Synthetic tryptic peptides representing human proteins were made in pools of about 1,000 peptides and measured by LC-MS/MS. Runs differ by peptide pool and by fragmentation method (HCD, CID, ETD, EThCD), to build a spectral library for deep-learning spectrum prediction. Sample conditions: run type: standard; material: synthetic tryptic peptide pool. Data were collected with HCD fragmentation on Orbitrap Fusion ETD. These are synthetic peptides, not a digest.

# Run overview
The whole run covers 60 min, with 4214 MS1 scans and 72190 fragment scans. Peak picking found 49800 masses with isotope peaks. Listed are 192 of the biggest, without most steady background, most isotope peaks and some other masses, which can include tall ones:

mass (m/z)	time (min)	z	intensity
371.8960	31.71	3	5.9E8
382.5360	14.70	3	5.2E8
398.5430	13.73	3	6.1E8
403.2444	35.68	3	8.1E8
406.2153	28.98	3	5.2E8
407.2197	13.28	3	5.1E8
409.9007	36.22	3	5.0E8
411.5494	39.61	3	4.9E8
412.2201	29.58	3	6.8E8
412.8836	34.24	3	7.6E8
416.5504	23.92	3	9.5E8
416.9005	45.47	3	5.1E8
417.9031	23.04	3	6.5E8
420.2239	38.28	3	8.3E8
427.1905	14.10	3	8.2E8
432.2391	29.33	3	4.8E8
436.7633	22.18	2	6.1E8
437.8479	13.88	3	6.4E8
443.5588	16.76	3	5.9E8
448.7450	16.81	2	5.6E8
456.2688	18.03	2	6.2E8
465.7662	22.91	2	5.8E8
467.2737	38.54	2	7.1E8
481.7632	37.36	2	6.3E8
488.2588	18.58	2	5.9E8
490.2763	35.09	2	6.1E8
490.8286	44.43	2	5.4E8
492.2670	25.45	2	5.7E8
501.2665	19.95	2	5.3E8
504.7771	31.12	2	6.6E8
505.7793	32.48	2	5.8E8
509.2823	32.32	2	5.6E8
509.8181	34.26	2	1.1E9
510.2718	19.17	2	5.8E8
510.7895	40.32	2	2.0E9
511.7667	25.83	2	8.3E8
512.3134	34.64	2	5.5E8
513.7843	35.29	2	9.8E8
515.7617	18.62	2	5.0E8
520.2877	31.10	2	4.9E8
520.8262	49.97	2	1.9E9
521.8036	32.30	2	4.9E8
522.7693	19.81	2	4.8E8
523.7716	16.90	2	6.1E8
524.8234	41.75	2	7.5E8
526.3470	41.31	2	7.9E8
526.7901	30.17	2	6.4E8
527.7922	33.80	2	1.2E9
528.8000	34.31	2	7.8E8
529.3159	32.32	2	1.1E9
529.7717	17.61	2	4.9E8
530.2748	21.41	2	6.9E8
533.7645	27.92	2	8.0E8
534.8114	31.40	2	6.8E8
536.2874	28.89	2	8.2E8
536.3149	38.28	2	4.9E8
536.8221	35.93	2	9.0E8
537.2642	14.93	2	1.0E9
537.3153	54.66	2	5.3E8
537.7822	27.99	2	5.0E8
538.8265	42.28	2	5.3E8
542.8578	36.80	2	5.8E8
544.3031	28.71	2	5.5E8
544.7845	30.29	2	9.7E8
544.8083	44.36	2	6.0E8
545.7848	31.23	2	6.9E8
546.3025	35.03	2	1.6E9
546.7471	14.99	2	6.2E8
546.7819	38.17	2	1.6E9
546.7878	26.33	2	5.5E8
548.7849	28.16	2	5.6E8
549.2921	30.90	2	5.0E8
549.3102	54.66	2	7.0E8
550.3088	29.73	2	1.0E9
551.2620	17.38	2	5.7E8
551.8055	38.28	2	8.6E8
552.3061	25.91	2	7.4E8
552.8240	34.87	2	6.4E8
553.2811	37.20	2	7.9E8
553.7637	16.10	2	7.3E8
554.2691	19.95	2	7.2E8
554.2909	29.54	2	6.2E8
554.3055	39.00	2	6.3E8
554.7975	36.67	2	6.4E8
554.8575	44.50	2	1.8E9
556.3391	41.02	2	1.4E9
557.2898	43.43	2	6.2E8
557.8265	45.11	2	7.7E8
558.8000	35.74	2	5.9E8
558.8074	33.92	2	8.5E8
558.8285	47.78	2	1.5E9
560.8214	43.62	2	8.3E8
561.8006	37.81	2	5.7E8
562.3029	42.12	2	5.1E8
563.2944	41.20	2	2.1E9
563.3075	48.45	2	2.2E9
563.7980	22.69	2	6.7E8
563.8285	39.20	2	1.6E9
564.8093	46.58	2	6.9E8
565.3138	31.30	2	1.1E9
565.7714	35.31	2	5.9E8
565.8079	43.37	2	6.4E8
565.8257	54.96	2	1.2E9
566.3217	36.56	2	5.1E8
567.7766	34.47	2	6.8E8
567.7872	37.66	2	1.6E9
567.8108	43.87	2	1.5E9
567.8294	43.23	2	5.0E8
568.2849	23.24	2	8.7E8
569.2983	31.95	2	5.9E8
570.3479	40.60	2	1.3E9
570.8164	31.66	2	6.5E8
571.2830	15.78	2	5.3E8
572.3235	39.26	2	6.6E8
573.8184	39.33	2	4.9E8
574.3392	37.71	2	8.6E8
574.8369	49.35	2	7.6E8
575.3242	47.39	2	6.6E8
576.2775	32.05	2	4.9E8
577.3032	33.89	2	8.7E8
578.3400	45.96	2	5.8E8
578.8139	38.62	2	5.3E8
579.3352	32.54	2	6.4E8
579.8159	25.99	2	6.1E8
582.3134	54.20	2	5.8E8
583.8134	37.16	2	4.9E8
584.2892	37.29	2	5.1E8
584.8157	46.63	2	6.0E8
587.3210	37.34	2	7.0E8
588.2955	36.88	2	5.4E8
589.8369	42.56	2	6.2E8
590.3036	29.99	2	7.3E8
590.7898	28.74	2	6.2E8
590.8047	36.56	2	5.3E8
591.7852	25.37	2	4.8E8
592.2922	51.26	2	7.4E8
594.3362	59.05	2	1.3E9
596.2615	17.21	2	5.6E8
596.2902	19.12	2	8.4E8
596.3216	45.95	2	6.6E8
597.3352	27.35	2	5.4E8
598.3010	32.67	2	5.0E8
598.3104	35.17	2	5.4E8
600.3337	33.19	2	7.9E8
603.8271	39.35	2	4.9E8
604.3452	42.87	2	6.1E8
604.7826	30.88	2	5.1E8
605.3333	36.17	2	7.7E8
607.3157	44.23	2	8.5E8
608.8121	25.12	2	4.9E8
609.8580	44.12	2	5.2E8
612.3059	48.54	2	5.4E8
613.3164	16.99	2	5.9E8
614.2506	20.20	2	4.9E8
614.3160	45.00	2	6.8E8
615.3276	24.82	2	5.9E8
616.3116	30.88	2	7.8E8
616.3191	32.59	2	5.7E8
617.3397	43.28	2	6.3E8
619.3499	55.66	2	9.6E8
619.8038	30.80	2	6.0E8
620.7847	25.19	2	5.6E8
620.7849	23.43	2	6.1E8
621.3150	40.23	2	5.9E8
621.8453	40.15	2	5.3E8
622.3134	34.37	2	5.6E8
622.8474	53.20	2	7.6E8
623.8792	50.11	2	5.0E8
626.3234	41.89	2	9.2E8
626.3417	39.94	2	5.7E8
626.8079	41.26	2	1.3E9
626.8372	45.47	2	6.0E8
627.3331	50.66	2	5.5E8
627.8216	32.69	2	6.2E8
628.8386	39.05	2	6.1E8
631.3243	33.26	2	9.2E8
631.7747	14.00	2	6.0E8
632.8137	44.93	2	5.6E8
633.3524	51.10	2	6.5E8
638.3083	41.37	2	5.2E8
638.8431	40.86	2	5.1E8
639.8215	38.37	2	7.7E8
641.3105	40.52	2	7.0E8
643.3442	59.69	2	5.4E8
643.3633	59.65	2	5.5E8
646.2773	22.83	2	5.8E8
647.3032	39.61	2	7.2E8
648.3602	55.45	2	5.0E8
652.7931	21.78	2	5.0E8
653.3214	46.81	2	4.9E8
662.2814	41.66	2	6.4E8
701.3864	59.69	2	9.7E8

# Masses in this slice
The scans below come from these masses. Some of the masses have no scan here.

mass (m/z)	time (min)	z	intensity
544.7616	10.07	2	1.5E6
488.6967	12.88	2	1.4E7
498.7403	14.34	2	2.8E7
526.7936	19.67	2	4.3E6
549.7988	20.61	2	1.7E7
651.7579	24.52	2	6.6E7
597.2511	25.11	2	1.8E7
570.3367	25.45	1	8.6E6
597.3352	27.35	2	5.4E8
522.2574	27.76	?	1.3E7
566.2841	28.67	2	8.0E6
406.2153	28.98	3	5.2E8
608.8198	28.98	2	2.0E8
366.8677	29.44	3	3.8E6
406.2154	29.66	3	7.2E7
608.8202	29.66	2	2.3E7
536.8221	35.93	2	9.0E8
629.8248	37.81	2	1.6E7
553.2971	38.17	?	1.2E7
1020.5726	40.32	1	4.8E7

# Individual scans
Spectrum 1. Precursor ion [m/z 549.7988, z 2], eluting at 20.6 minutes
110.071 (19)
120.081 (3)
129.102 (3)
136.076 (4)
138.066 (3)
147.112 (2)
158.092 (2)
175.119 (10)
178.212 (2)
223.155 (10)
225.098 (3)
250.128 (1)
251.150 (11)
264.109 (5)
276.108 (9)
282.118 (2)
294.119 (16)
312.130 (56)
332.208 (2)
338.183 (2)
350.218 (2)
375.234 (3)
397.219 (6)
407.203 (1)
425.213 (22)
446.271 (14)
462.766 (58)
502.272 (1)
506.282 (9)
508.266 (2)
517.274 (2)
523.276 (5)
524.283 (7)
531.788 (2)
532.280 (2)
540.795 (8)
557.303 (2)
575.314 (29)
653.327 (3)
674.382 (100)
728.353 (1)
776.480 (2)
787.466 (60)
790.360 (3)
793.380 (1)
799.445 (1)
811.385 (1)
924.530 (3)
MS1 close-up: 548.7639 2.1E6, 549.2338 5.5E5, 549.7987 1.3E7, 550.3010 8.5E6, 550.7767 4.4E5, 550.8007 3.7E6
Candidate sequences:
1. SSHIVEASIR	99%
Fragment matches:
* 175.119 = y1
* 375.234 = y3
* 446.271 = y4
* 575.314 = y5
* 674.382 = y6
* 787.466 = y7
* 924.530 = y8
* 462.766 = y8(2+)
* 506.282 = y9(2+)
* 312.130 = b3
* 425.213 = b4
* 524.283 = b5
* 653.327 = b6
* 811.385 = b8
* 158.092 = y1-NH3
* 557.303 = y5-H2O
* 294.119 = b3-H2O
* 407.203 = b4-H2O
* 793.380 = b8-H2O
* 397.219 = a4
* 540.795 = precursor-H2O(2+)
* 223.155 = internal-HI-CO
* 225.098 = internal-SH
* 251.150 = internal-HI
* 338.183 = internal-SHI
* 350.218 = internal-HIV
* 110.071 = imm(H)

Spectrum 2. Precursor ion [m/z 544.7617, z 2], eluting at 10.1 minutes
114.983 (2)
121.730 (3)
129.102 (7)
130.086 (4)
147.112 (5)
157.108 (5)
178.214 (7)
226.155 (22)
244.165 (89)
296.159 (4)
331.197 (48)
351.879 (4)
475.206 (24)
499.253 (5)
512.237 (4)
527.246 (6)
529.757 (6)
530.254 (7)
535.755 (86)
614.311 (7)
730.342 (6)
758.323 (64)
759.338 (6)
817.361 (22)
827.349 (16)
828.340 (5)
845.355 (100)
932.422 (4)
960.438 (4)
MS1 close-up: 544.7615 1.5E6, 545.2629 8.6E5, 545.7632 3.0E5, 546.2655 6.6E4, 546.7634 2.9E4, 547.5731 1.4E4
Candidate sequences:
1. RC(cam)SAPGESPK	99%
Fragment matches:
* 147.112 = y1
* 244.165 = y2
* 331.197 = y3
* 614.311 = y6
* 475.206 = b4
* 758.323 = b7
* 845.355 = b8
* 129.102 = y1-H2O
* 130.086 = y1-NH3
* 226.155 = y2-H2O
* 499.253 = y5-H2O
* 827.349 = b8-H2O
* 817.361 = a8
* 535.755 = precursor-H2O(2+)
* 759.338 = b7 M+1
* 828.340 = b8-H2O M+1

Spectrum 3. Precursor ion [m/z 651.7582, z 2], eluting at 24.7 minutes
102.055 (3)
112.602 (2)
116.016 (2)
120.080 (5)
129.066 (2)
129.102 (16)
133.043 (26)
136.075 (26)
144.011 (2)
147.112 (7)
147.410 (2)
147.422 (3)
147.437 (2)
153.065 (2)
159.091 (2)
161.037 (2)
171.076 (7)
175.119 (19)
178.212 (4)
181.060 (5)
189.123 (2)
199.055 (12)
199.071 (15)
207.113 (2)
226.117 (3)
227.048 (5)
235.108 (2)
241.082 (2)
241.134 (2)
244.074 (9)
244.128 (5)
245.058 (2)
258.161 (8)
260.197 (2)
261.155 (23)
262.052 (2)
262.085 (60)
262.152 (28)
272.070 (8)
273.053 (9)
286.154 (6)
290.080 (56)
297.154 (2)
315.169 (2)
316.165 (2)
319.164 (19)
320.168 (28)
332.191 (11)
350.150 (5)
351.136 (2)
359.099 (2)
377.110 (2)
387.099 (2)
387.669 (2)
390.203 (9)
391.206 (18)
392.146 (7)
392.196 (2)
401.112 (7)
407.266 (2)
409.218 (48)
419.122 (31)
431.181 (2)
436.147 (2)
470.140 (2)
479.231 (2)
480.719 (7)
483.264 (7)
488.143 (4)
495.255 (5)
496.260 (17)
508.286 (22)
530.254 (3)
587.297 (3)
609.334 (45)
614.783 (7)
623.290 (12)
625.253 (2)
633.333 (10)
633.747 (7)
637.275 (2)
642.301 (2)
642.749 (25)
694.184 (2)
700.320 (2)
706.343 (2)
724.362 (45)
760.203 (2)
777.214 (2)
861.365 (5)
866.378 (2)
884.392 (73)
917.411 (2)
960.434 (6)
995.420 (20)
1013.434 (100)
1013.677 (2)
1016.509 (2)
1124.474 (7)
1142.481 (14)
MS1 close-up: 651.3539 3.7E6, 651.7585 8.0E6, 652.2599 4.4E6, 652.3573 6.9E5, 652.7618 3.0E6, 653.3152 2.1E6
Candidate sequences:
1. C(cam)EEC(cam)DTVFSR	99%
Fragment matches:
* 175.119 = y1
* 262.152 = y2
* 409.218 = y3
* 508.286 = y4
* 609.334 = y5
* 724.362 = y6
* 884.392 = y7
* 1013.434 = y8
* 1142.481 = y9
* 290.080 = b2
* 419.122 = b3
* 694.184 = b5
* 391.206 = y3-H2O
* 392.196 = y3-NH3
* 866.378 = y7-H2O
* 995.420 = y8-H2O
* 1124.474 = y9-H2O
* 272.070 = b2-H2O
* 401.112 = b3-H2O
* 777.214 = b6-H2O
* 133.043 = a1
* 262.085 = a2
* 642.749 = precursor-H2O(2+)
* 207.113 = internal-FS-CO
* 235.108 = internal-FS
* 359.099 = internal-C(cam)DT-H2O
* 377.110 = internal-C(cam)DT
* 102.055 = imm(E)
* 120.080 = imm(F)

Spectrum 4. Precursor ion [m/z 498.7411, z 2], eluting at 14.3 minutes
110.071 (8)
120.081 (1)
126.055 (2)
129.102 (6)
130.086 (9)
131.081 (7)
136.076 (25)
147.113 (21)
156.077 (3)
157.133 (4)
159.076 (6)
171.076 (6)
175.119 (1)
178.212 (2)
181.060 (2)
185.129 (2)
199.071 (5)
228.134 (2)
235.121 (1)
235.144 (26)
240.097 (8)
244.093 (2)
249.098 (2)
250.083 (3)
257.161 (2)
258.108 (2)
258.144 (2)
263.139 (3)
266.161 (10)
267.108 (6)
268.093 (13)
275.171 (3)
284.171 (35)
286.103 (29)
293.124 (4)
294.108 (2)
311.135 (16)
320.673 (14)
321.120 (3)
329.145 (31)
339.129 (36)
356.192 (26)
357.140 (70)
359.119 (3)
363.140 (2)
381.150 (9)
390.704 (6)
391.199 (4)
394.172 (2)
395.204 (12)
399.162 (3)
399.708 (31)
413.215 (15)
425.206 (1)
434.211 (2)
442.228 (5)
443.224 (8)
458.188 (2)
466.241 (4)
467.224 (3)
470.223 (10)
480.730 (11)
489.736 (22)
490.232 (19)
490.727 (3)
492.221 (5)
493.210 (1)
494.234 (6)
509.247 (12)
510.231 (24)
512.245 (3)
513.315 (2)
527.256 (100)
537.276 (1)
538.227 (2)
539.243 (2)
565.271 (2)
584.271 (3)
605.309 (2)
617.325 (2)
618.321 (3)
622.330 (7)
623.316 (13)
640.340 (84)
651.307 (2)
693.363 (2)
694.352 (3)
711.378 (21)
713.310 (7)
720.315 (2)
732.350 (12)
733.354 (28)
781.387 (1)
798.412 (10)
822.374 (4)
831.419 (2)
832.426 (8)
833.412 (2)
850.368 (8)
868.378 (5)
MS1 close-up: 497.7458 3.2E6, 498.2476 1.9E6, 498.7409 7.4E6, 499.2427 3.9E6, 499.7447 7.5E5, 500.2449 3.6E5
Candidate sequences:
1. (pyro)-QSSALNEHK	99%
Fragment matches:
* 147.113 = y1
* 284.171 = y2
* 413.215 = y3
* 527.256 = y4
* 640.340 = y5
* 320.673 = y5(2+)
* 711.378 = y6
* 356.192 = y6(2+)
* 798.412 = y7
* 399.708 = y7(2+)
* 443.224 = y8(2+)
* 199.071 = b2
* 286.103 = b3
* 357.140 = b4
* 470.223 = b5
* 584.271 = b6
* 713.310 = b7
* 850.368 = b8
* 129.102 = y1-H2O
* 130.086 = y1-NH3
* 266.161 = y2-H2O
* 395.204 = y3-H2O
* 509.247 = y4-H2O
* 510.231 = y4-NH3
* 622.330 = y5-H2O
* 623.316 = y5-NH3
* 693.363 = y6-H2O
* 694.352 = y6-NH3
* 781.387 = y7-NH3
* 390.704 = y7-H2O(2+)
* 391.199 = y7-NH3(2+)
* 181.060 = b2-H2O
* 268.093 = b3-H2O
* 339.129 = b4-H2O
* 171.076 = a2
* 258.108 = a3
* 329.145 = a4
* 442.228 = a5
* 822.374 = a8
* 489.736 = precursor-H2O(2+)
* 490.232 = precursor-NH3(2+)
* 131.081 = internal-SA-CO
* 157.133 = internal-AL-CO
* 159.076 = internal-SA
* 185.129 = internal-AL
* 228.134 = internal-LN
* 244.093 = internal-NE
* 249.098 = internal-EH-H2O
* 267.108 = internal-EH
* 363.140 = internal-NEH-H2O
* 381.150 = internal-NEH
* 494.234 = internal-LNEH
* 110.071 = imm(H)
* 490.727 = precursor-NH3(2+) M+1

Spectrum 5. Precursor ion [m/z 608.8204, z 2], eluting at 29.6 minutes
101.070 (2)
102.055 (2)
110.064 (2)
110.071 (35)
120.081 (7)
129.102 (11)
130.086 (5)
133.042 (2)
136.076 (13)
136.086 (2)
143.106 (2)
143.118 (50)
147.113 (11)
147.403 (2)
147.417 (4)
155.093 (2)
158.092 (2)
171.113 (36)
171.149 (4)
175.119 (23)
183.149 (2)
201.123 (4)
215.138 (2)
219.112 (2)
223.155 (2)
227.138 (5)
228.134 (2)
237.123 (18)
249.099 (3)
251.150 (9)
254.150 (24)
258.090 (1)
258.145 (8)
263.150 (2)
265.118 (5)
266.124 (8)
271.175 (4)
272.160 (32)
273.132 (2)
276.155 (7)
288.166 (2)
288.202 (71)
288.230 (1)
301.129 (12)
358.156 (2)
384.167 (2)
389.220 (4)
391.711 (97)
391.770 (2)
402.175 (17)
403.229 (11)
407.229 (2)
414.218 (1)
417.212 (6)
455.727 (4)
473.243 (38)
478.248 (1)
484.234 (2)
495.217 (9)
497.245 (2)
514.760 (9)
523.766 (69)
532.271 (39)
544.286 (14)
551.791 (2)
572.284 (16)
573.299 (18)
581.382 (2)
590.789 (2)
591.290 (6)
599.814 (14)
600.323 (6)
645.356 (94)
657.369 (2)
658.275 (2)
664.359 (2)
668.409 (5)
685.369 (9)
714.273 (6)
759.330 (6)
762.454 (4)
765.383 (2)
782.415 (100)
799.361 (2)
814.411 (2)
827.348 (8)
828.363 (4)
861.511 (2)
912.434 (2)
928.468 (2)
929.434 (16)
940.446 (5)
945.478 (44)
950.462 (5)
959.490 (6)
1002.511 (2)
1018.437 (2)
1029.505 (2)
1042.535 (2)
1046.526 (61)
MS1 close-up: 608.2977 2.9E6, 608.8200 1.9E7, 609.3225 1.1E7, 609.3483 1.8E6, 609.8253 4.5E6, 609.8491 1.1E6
Candidate sequences:
1. AVTYHLEDLR	99%
Fragment matches:
* 175.119 = y1
* 288.202 = y2
* 403.229 = y3
* 532.271 = y4
* 645.356 = y5
* 782.415 = y6
* 391.711 = y6(2+)
* 945.478 = y7
* 473.243 = y7(2+)
* 1046.526 = y8
* 523.766 = y8(2+)
* 573.299 = y9(2+)
* 171.113 = b2
* 272.160 = b3
* 572.284 = b5
* 685.369 = b6
* 814.411 = b7
* 929.434 = b8
* 158.092 = y1-NH3
* 271.175 = y2-NH3
* 765.383 = y6-NH3
* 1029.505 = y8-NH3
* 514.760 = y8-H2O(2+)
* 254.150 = b3-H2O
* 417.212 = b4-H2O
* 143.118 = a2
* 544.286 = a5
* 657.369 = a6
* 599.814 = precursor-H2O(2+)
* 201.123 = internal-VT
* 223.155 = internal-HL-CO
* 237.123 = internal-TY-CO
* 251.150 = internal-HL
* 265.118 = internal-TY
* 273.132 = internal-YH-CO
* 301.129 = internal-YH
* 358.156 = internal-LED
* 384.167 = internal-TYH-H2O
* 402.175 = internal-TYH
* 414.218 = internal-YHL
* 495.217 = internal-HLED
* 102.055 = imm(E)
* 110.071 = imm(H)
* 136.076 = imm(Y)
* 600.323 = precursor-H2O(2+) M+1
Apparently also in the isolation window: HQEMMGLIEK [z=2] - y1 147.113, b2 266.124, y2 276.155, b6 714.273, b7 827.348, b8 940.446, y8 950.462

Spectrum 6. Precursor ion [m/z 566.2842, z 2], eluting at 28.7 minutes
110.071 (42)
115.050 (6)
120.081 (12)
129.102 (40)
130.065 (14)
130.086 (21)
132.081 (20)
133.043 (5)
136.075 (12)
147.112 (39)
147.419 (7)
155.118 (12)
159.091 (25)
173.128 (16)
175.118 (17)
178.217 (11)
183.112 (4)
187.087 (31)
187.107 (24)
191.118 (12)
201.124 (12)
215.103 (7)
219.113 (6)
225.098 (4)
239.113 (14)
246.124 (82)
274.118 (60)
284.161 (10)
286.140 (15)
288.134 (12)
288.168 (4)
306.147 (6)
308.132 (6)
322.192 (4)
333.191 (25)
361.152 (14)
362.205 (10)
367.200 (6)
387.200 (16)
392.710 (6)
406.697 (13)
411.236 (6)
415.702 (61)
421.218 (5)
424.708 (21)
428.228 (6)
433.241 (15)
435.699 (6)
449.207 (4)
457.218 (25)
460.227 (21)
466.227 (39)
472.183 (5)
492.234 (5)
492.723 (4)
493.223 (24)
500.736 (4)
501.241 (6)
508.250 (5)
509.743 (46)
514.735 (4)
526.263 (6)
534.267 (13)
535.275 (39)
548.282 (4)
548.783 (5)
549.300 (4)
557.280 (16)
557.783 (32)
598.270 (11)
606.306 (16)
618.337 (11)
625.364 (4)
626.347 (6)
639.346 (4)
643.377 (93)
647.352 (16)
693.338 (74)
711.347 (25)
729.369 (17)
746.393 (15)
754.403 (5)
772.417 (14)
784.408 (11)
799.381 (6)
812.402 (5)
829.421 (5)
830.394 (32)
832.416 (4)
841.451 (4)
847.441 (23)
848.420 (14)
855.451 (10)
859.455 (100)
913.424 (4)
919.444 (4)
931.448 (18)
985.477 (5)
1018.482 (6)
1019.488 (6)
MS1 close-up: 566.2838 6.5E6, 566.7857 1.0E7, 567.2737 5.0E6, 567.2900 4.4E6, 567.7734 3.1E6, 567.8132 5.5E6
Candidate sequences:
1. LSTHSLC(cam)WK	99%
Fragment matches:
* 147.112 = y1
* 333.191 = y2
* 493.223 = y3
* 606.306 = y4
* 693.338 = y5
* 830.394 = y6
* 415.702 = y6(2+)
* 931.448 = y7
* 466.227 = y7(2+)
* 1018.482 = y8
* 509.743 = y8(2+)
* 201.124 = b2
* 526.263 = b5
* 639.346 = b6
* 799.381 = b7
* 129.102 = y1-H2O
* 130.086 = y1-NH3
* 406.697 = y6-H2O(2+)
* 913.424 = y7-H2O
* 457.218 = y7-H2O(2+)
* 500.736 = y8-H2O(2+)
* 183.112 = b2-H2O
* 284.161 = b3-H2O
* 421.218 = b4-H2O
* 508.250 = b5-H2O
* 173.128 = a2
* 557.280 = precursor-H2O(2+)
* 361.152 = internal-SLC(cam)
* 110.071 = imm(H)
* 133.043 = imm(C(cam))
* 159.091 = imm(W)
* 1019.488 = y8 M+1

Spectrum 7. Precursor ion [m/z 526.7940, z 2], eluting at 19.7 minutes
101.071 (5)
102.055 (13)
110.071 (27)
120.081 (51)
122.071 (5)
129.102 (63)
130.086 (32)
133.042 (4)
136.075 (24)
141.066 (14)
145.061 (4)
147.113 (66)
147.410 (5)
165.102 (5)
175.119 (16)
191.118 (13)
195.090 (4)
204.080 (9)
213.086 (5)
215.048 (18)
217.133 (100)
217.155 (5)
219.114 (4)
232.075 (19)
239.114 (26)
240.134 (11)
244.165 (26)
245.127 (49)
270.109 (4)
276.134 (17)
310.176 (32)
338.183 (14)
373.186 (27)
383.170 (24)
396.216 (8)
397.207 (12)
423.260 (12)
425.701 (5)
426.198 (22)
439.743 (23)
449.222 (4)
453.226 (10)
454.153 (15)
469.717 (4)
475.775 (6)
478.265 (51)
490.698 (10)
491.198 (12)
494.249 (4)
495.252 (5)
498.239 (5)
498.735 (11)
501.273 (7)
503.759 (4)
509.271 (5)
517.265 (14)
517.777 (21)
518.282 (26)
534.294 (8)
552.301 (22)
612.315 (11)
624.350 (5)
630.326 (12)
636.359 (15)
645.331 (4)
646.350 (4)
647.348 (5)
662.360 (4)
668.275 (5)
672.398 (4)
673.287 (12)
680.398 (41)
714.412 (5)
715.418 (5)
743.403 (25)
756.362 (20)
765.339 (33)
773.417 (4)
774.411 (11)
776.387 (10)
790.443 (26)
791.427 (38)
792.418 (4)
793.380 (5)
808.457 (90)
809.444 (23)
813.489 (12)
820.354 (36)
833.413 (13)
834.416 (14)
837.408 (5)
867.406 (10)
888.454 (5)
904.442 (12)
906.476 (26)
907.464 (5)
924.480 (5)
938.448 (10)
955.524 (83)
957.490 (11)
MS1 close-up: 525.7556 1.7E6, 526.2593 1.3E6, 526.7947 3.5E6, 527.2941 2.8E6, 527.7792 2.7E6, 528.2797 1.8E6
Candidate sequences:
1. PFQKELYK	99%
Fragment matches:
* 147.113 = y1
* 310.176 = y2
* 423.260 = y3
* 552.301 = y4
* 680.398 = y5
* 808.457 = y6
* 955.524 = y7
* 478.265 = y7(2+)
* 245.127 = b2
* 373.186 = b3
* 630.326 = b5
* 743.403 = b6
* 906.476 = b7
* 129.102 = y1-H2O
* 130.086 = y1-NH3
* 534.294 = y4-H2O
* 790.443 = y6-H2O
* 791.427 = y6-NH3
* 396.216 = y6-NH3(2+)
* 612.315 = b5-H2O
* 888.454 = b7-H2O
* 217.133 = a2
* 715.418 = a6
* 518.282 = precursor-NH3(2+)
* 276.134 = internal-FQ
* 101.071 = imm(Q)
* 102.055 = imm(E)
* 120.081 = imm(F)
* 136.075 = imm(Y)
* 792.418 = y6-NH3 M+1
* 907.464 = b7 M+1

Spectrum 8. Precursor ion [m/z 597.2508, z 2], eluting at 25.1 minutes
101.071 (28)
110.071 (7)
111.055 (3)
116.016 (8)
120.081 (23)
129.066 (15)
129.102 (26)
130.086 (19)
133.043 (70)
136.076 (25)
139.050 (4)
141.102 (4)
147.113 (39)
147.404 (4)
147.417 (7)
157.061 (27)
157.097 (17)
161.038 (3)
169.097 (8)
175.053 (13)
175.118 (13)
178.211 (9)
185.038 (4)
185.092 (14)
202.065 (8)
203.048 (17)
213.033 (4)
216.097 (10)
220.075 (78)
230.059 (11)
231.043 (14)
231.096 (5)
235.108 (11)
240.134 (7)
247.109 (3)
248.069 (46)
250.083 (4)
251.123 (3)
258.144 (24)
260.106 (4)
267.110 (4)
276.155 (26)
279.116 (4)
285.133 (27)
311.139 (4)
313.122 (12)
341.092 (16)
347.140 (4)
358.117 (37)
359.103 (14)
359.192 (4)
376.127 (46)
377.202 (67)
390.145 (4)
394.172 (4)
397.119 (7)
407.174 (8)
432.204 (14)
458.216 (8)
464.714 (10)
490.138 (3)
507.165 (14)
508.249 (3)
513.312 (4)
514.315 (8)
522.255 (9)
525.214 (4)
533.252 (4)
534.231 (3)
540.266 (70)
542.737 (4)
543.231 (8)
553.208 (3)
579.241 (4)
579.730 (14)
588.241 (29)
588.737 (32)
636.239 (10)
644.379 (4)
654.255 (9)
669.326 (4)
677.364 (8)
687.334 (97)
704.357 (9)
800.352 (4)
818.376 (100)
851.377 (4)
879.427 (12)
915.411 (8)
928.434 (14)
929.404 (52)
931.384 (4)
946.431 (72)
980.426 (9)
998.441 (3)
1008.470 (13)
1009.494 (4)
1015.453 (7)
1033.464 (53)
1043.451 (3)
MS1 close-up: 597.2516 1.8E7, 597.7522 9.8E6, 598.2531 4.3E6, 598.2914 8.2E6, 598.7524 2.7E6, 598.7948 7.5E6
Candidate sequences:
1. C(cam)SQMFYTEK	99%
Fragment matches:
* 147.113 = y1
* 276.155 = y2
* 377.202 = y3
* 540.266 = y4
* 687.334 = y5
* 818.376 = y6
* 946.431 = y7
* 1033.464 = y8
* 248.069 = b2
* 376.127 = b3
* 507.165 = b4
* 129.102 = y1-H2O
* 130.086 = y1-NH3
* 258.144 = y2-H2O
* 359.192 = y3-H2O
* 522.255 = y4-H2O
* 669.326 = y5-H2O
* 929.404 = y7-NH3
* 464.714 = y7-H2O(2+)
* 1015.453 = y8-H2O
* 230.059 = b2-H2O
* 358.117 = b3-H2O
* 359.103 = b3-NH3
* 490.138 = b4-NH3
* 133.043 = a1
* 220.075 = a2
* 588.241 = precursor-H2O(2+)
* 588.737 = precursor-NH3(2+)
* 216.097 = internal-SQ
* 231.096 = internal-TE
* 251.123 = internal-MF-CO
* 260.106 = internal-QM
* 279.116 = internal-MF
* 311.139 = internal-FY
* 347.140 = internal-SQM
* 407.174 = internal-QMF
* 543.231 = internal-MFYT
* 101.071 = imm(Q)
* 120.081 = imm(F)
* 136.076 = imm(Y)

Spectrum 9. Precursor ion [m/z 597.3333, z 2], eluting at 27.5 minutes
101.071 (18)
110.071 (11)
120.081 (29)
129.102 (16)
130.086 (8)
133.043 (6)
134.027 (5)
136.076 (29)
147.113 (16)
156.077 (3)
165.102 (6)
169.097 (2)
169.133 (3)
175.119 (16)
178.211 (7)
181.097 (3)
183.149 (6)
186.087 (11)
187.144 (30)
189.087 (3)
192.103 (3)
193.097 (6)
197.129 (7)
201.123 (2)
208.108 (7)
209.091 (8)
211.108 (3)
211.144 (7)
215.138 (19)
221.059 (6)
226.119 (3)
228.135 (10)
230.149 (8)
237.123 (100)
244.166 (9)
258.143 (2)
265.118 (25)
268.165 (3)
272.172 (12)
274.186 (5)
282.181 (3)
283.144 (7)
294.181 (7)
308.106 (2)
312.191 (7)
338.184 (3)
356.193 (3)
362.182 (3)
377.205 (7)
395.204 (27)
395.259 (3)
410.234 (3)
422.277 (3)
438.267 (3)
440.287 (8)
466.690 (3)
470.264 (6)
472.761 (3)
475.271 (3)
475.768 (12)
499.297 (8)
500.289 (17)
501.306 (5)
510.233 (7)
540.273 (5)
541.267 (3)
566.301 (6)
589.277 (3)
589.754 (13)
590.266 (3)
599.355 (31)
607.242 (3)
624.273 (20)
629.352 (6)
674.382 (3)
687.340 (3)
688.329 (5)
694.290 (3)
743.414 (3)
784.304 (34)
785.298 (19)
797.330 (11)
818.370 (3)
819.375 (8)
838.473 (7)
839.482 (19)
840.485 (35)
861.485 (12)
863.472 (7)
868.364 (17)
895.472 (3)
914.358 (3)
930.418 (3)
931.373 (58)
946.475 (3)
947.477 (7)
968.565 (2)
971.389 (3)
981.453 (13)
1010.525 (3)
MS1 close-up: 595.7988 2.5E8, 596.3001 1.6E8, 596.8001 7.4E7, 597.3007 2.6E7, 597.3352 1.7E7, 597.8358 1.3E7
Candidate sequences: none found

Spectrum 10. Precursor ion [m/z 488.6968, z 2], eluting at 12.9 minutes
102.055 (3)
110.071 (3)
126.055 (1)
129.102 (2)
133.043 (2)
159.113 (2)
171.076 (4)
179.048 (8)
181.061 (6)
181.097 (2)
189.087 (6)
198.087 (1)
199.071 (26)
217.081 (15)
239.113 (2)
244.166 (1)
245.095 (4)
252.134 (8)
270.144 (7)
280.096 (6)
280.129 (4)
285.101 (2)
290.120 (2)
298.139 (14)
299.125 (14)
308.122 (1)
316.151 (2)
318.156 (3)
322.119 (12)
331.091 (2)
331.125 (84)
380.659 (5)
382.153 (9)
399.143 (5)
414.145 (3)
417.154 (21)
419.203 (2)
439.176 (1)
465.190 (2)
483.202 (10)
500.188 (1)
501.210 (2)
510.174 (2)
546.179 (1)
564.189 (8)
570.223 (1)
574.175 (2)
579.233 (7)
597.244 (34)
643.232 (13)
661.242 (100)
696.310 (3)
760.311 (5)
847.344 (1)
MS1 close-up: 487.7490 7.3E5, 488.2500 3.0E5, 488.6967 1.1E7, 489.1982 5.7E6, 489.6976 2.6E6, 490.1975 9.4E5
Candidate sequences:
1. ESVPM(ox)HTC(cam)	99%
Fragment matches:
* 179.048 = y1
* 280.096 = y2
* 417.154 = y3
* 564.189 = y4
* 661.242 = y5
* 331.125 = y5(2+)
* 760.311 = y6
* 380.659 = y6(2+)
* 847.344 = y7
* 217.081 = b2
* 316.151 = b3
* 399.143 = y3-H2O
* 500.188 = y4-CH4SO
* 546.179 = y4-H2O
* 597.244 = y5-CH4SO
* 643.232 = y5-H2O
* 299.125 = y5-CH4SO(2+)
* 322.119 = y5-H2O(2+)
* 696.310 = y6-CH4SO
* 199.071 = b2-H2O
* 298.139 = b3-H2O
* 102.055 = a1
* 189.087 = a2
* 239.113 = internal-HT
* 245.095 = internal-PM(ox)
* 285.101 = internal-M(ox)H
* 382.153 = internal-PM(ox)H
* 483.202 = internal-PM(ox)HT
* 110.071 = imm(H)
* 133.043 = imm(C(cam))

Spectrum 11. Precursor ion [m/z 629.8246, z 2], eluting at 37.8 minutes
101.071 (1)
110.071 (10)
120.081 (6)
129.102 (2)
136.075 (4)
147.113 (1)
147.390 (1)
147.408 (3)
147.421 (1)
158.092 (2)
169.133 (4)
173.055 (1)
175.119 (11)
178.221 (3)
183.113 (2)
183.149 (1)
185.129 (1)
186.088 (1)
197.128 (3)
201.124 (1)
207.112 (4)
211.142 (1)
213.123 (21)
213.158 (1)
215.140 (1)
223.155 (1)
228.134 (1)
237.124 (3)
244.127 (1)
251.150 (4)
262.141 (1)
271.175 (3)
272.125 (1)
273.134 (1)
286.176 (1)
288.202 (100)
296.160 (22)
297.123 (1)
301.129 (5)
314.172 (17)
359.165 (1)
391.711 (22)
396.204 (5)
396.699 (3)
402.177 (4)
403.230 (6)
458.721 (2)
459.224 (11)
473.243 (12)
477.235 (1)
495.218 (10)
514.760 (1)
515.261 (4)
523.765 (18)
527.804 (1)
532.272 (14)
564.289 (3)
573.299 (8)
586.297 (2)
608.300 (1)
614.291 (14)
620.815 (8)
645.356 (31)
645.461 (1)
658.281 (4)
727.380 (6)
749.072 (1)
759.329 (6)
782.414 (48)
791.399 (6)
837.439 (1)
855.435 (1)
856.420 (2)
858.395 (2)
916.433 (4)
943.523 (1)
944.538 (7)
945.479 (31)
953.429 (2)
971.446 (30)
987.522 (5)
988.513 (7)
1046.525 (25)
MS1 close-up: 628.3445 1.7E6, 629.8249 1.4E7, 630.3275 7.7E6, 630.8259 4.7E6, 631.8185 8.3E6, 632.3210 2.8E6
Compared with scan 5, the neutral mass is about 42.01 Da heavier. The peaks in common include that scan's y5, y6, y6(2+), y7, y7(2+), y8, y8(2+) and y9(2+). Moved by the same mass: that scan's b2 to 213.123, b3 to 314.172, b5 to 614.291, b6 to 727.380, b7 to 856.420.
Candidate sequences:
1. (ac)-AVTYHLEDLR	85%
2. another sequence or form	15%
Fragment matches:
* 175.119 = y1
* 288.202 = y2
* 403.230 = y3
* 532.272 = y4
* 645.356 = y5
* 782.414 = y6
* 391.711 = y6(2+)
* 945.479 = y7
* 473.243 = y7(2+)
* 1046.525 = y8
* 523.765 = y8(2+)
* 573.299 = y9(2+)
* 213.123 = b2
* 314.172 = b3
* 477.235 = b4
* 614.291 = b5
* 727.380 = b6
* 856.420 = b7
* 971.446 = b8
* 158.092 = y1-NH3
* 271.175 = y2-NH3
* 514.760 = y8-H2O(2+)
* 296.160 = b3-H2O
* 459.224 = b4-H2O
* 953.429 = b8-H2O
* 185.129 = a2
* 286.176 = a3
* 586.297 = a5
* 620.815 = precursor-H2O(2+)
* 183.113 = internal-VT-H2O
* 201.124 = internal-VT
* 223.155 = internal-HL-CO
* 251.150 = internal-HL
* 273.134 = internal-YH-CO
* 301.129 = internal-YH
* 402.177 = internal-TYH
* 495.218 = internal-HLED
* 515.261 = internal-TYHL
* 110.071 = imm(H)
* 136.075 = imm(Y)

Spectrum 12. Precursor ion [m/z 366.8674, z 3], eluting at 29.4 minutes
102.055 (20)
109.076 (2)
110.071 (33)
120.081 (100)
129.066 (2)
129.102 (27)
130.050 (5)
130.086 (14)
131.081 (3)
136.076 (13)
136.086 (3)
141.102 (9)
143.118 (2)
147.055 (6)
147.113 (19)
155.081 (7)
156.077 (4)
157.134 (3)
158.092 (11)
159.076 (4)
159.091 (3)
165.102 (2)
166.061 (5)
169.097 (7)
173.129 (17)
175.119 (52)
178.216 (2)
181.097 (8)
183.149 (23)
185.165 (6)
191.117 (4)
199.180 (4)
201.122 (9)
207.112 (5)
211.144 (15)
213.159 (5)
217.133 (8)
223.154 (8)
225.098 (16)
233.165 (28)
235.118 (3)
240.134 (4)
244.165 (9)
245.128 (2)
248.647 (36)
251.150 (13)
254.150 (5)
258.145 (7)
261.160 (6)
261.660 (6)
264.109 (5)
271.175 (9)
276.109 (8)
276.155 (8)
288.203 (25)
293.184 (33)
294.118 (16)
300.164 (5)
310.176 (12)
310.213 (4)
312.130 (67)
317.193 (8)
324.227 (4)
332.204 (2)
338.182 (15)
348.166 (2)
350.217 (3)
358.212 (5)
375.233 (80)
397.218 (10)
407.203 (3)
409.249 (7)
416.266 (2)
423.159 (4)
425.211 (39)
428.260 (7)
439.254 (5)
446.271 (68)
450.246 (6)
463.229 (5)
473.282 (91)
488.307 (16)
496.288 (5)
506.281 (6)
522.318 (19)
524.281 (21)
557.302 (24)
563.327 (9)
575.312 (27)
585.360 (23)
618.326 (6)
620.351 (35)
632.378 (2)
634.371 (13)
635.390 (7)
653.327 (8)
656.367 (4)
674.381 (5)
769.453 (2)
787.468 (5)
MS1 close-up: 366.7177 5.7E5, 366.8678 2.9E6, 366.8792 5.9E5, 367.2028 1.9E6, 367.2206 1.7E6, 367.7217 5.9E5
The same neutral mass as scan 1, at another charge, but 9 min later. The peaks in common include scan 1's b6, y1, y3, y4, y5, y6, y7 and y9(2+).
Candidate sequences:
1. SSHIVEASIR	99%
Fragment matches:
* 175.119 = y1
* 288.203 = y2
* 375.233 = y3
* 446.271 = y4
* 575.312 = y5
* 674.381 = y6
* 787.468 = y7
* 506.281 = y9(2+)
* 312.130 = b3
* 425.211 = b4
* 524.281 = b5
* 653.327 = b6
* 158.092 = y1-NH3
* 271.175 = y2-NH3
* 358.212 = y3-NH3
* 428.260 = y4-H2O
* 557.302 = y5-H2O
* 656.367 = y6-H2O
* 769.453 = y7-H2O
* 294.118 = b3-H2O
* 407.203 = b4-H2O
* 397.218 = a4
* 496.288 = a5
* 338.182 = internal-SHI
* 350.217 = internal-HIV
* 102.055 = imm(E)
* 110.071 = imm(H)

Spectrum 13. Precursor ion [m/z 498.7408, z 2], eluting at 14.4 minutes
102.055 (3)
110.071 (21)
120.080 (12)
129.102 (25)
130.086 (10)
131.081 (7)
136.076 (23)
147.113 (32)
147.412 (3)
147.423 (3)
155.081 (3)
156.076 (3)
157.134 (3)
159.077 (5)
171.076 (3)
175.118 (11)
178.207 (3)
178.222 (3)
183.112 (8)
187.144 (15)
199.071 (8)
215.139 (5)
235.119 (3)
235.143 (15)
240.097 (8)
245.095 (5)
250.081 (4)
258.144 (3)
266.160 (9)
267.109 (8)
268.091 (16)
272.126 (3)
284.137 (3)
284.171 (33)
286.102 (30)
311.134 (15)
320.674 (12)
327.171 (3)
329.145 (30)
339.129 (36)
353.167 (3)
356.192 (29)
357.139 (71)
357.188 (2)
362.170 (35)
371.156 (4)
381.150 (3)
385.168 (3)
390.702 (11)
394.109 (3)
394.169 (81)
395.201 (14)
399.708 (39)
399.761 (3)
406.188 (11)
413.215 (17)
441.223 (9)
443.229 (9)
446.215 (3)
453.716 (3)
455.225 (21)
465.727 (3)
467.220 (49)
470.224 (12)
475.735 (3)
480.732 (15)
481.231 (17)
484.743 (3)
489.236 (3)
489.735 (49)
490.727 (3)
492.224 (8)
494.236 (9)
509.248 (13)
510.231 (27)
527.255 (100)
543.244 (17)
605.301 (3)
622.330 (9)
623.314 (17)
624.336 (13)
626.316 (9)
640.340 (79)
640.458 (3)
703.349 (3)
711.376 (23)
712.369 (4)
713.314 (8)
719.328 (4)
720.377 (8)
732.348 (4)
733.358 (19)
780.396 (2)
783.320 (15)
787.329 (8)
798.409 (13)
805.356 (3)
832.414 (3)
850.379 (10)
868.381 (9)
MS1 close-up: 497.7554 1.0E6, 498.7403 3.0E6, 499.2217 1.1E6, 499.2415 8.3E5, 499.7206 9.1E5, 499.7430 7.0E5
Same precursor as scan 4 and at about the same time. The peaks in common include scan 4's y4, y5, y5(2+), y6, y6(2+), y7, y7(2+) and y8(2+).
Candidate sequences:
1. (pyro)-QSSALNEHK	99%
Fragment matches:
* 147.113 = y1
* 284.171 = y2
* 413.215 = y3
* 527.255 = y4
* 640.340 = y5
* 320.674 = y5(2+)
* 711.376 = y6
* 356.192 = y6(2+)
* 798.409 = y7
* 399.708 = y7(2+)
* 443.229 = y8(2+)
* 199.071 = b2
* 286.102 = b3
* 357.139 = b4
* 470.224 = b5
* 713.314 = b7
* 129.102 = y1-H2O
* 130.086 = y1-NH3
* 266.160 = y2-H2O
* 395.201 = y3-H2O
* 509.248 = y4-H2O
* 510.231 = y4-NH3
* 622.330 = y5-H2O
* 623.314 = y5-NH3
* 780.396 = y7-H2O
* 390.702 = y7-H2O(2+)
* 268.091 = b3-H2O
* 339.129 = b4-H2O
* 171.076 = a2
* 329.145 = a4
* 489.735 = precursor-H2O(2+)
* 131.081 = internal-SA-CO
* 159.077 = internal-SA
* 267.109 = internal-EH
* 381.150 = internal-NEH
* 494.236 = internal-LNEH
* 102.055 = imm(E)
* 110.071 = imm(H)
* 712.369 = y6 M+1

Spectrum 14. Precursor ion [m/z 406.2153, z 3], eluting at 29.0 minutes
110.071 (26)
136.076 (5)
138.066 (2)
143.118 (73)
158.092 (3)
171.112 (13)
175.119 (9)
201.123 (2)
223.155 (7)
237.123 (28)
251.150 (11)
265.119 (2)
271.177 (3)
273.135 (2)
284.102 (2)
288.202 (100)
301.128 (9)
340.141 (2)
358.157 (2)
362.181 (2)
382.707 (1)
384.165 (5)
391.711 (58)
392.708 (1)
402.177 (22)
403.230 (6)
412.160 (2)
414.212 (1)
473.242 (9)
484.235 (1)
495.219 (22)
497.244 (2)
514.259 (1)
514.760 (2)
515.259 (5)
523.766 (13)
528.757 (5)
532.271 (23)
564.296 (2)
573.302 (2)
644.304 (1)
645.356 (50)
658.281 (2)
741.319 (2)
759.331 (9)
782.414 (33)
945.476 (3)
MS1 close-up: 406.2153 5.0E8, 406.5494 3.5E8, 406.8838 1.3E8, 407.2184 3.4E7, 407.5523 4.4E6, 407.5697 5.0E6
The same neutral mass as scan 5, in a different charge state. Recurring here: that scan's y4, y5, y6, y6(2+), y7, y7(2+), y8(2+) and y9(2+).
Candidate sequences:
1. AVTYHLEDLR	99%
Fragment matches:
* 175.119 = y1
* 288.202 = y2
* 403.230 = y3
* 532.271 = y4
* 645.356 = y5
* 782.414 = y6
* 391.711 = y6(2+)
* 945.476 = y7
* 473.242 = y7(2+)
* 523.766 = y8(2+)
* 573.302 = y9(2+)
* 171.112 = b2
* 158.092 = y1-NH3
* 271.177 = y2-NH3
* 514.259 = y4-H2O
* 382.707 = y6-H2O(2+)
* 514.760 = y8-H2O(2+)
* 564.296 = y9-H2O(2+)
* 143.118 = a2
* 201.123 = internal-VT
* 223.155 = internal-HL-CO
* 237.123 = internal-TY-CO
* 251.150 = internal-HL
* 265.119 = internal-TY
* 273.135 = internal-YH-CO
* 301.128 = internal-YH
* 358.157 = internal-LED
* 384.165 = internal-TYH-H2O
* 402.177 = internal-TYH
* 414.212 = internal-YHL
* 495.219 = internal-HLED
* 515.259 = internal-TYHL
* 110.071 = imm(H)
* 136.076 = imm(Y)

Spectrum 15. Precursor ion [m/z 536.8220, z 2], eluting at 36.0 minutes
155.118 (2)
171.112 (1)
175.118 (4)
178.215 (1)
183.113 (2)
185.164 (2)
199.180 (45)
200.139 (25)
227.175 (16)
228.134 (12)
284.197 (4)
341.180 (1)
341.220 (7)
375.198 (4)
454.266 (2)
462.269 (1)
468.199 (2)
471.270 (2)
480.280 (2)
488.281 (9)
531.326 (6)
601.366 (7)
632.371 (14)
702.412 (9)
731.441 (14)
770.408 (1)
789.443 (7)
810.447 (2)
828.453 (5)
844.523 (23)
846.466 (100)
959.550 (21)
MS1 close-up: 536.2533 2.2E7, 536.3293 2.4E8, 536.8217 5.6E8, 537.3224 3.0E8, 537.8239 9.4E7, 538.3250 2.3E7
Candidate sequences:
1. ILGSTILAER	99%
Fragment matches:
* 175.118 = y1
* 375.198 = y3
* 488.281 = y4
* 601.366 = y5
* 702.412 = y6
* 789.443 = y7
* 846.466 = y8
* 959.550 = y9
* 480.280 = y9(2+)
* 227.175 = b2
* 284.197 = b3
* 828.453 = y8-H2O
* 454.266 = b5-H2O
* 199.180 = a2
* 171.112 = internal-LG
Apparently also in the isolation window: NILVTGSVIR [z=2] - b2 228.134, b3 341.220, y5 531.326, y6 632.371, y7 731.441, y8 844.523

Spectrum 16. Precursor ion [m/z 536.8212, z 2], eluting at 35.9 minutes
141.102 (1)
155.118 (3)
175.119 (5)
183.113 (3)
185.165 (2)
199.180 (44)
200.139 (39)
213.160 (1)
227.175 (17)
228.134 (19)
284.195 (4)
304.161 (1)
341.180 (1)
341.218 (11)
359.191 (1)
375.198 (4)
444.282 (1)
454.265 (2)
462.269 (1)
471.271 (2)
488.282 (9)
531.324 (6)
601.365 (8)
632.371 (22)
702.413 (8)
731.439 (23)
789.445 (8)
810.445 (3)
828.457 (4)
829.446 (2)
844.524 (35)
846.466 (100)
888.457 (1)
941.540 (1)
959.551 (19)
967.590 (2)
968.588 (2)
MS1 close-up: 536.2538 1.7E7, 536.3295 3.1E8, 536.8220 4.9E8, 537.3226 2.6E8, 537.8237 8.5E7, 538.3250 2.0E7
The same precursor as scan 15 and at about the same time. Shared peaks include scan 15's y1, y3, y4, y5, y6, y7, y8 and y9.
Candidate sequences:
1. ILGSTILAER	99%
Fragment matches:
* 175.119 = y1
* 304.161 = y2
* 375.198 = y3
* 488.282 = y4
* 601.365 = y5
* 702.413 = y6
* 789.445 = y7
* 846.466 = y8
* 959.551 = y9
* 227.175 = b2
* 284.195 = b3
* 828.457 = y8-H2O
* 829.446 = y8-NH3
* 941.540 = y9-H2O
* 454.265 = b5-H2O
* 199.180 = a2
* 359.191 = internal-LGST
Apparently also in the isolation window: NILVTGSVIR [z=2] - b2 228.134, b3 341.218, y5 531.324, y6 632.371, y7 731.439, y8 844.524

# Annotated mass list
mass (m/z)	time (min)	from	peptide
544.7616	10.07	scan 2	RC(cam)SAPGESPK
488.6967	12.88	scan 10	ESVPM(ox)HTC(cam)
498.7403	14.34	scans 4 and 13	(pyro)-QSSALNEHK
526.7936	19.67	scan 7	PFQKELYK
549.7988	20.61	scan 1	SSHIVEASIR
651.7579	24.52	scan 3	C(cam)EEC(cam)DTVFSR
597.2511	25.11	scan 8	C(cam)SQMFYTEK
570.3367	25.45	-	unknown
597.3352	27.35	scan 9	unknown
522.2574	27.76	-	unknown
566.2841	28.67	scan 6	LSTHSLC(cam)WK
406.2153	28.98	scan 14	AVTYHLEDLR
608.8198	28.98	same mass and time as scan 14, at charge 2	AVTYHLEDLR
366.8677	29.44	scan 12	SSHIVEASIR
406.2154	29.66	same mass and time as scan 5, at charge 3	AVTYHLEDLR
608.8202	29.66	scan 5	AVTYHLEDLR
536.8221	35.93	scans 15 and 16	ILGSTILAER
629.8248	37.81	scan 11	(ac)-AVTYHLEDLR
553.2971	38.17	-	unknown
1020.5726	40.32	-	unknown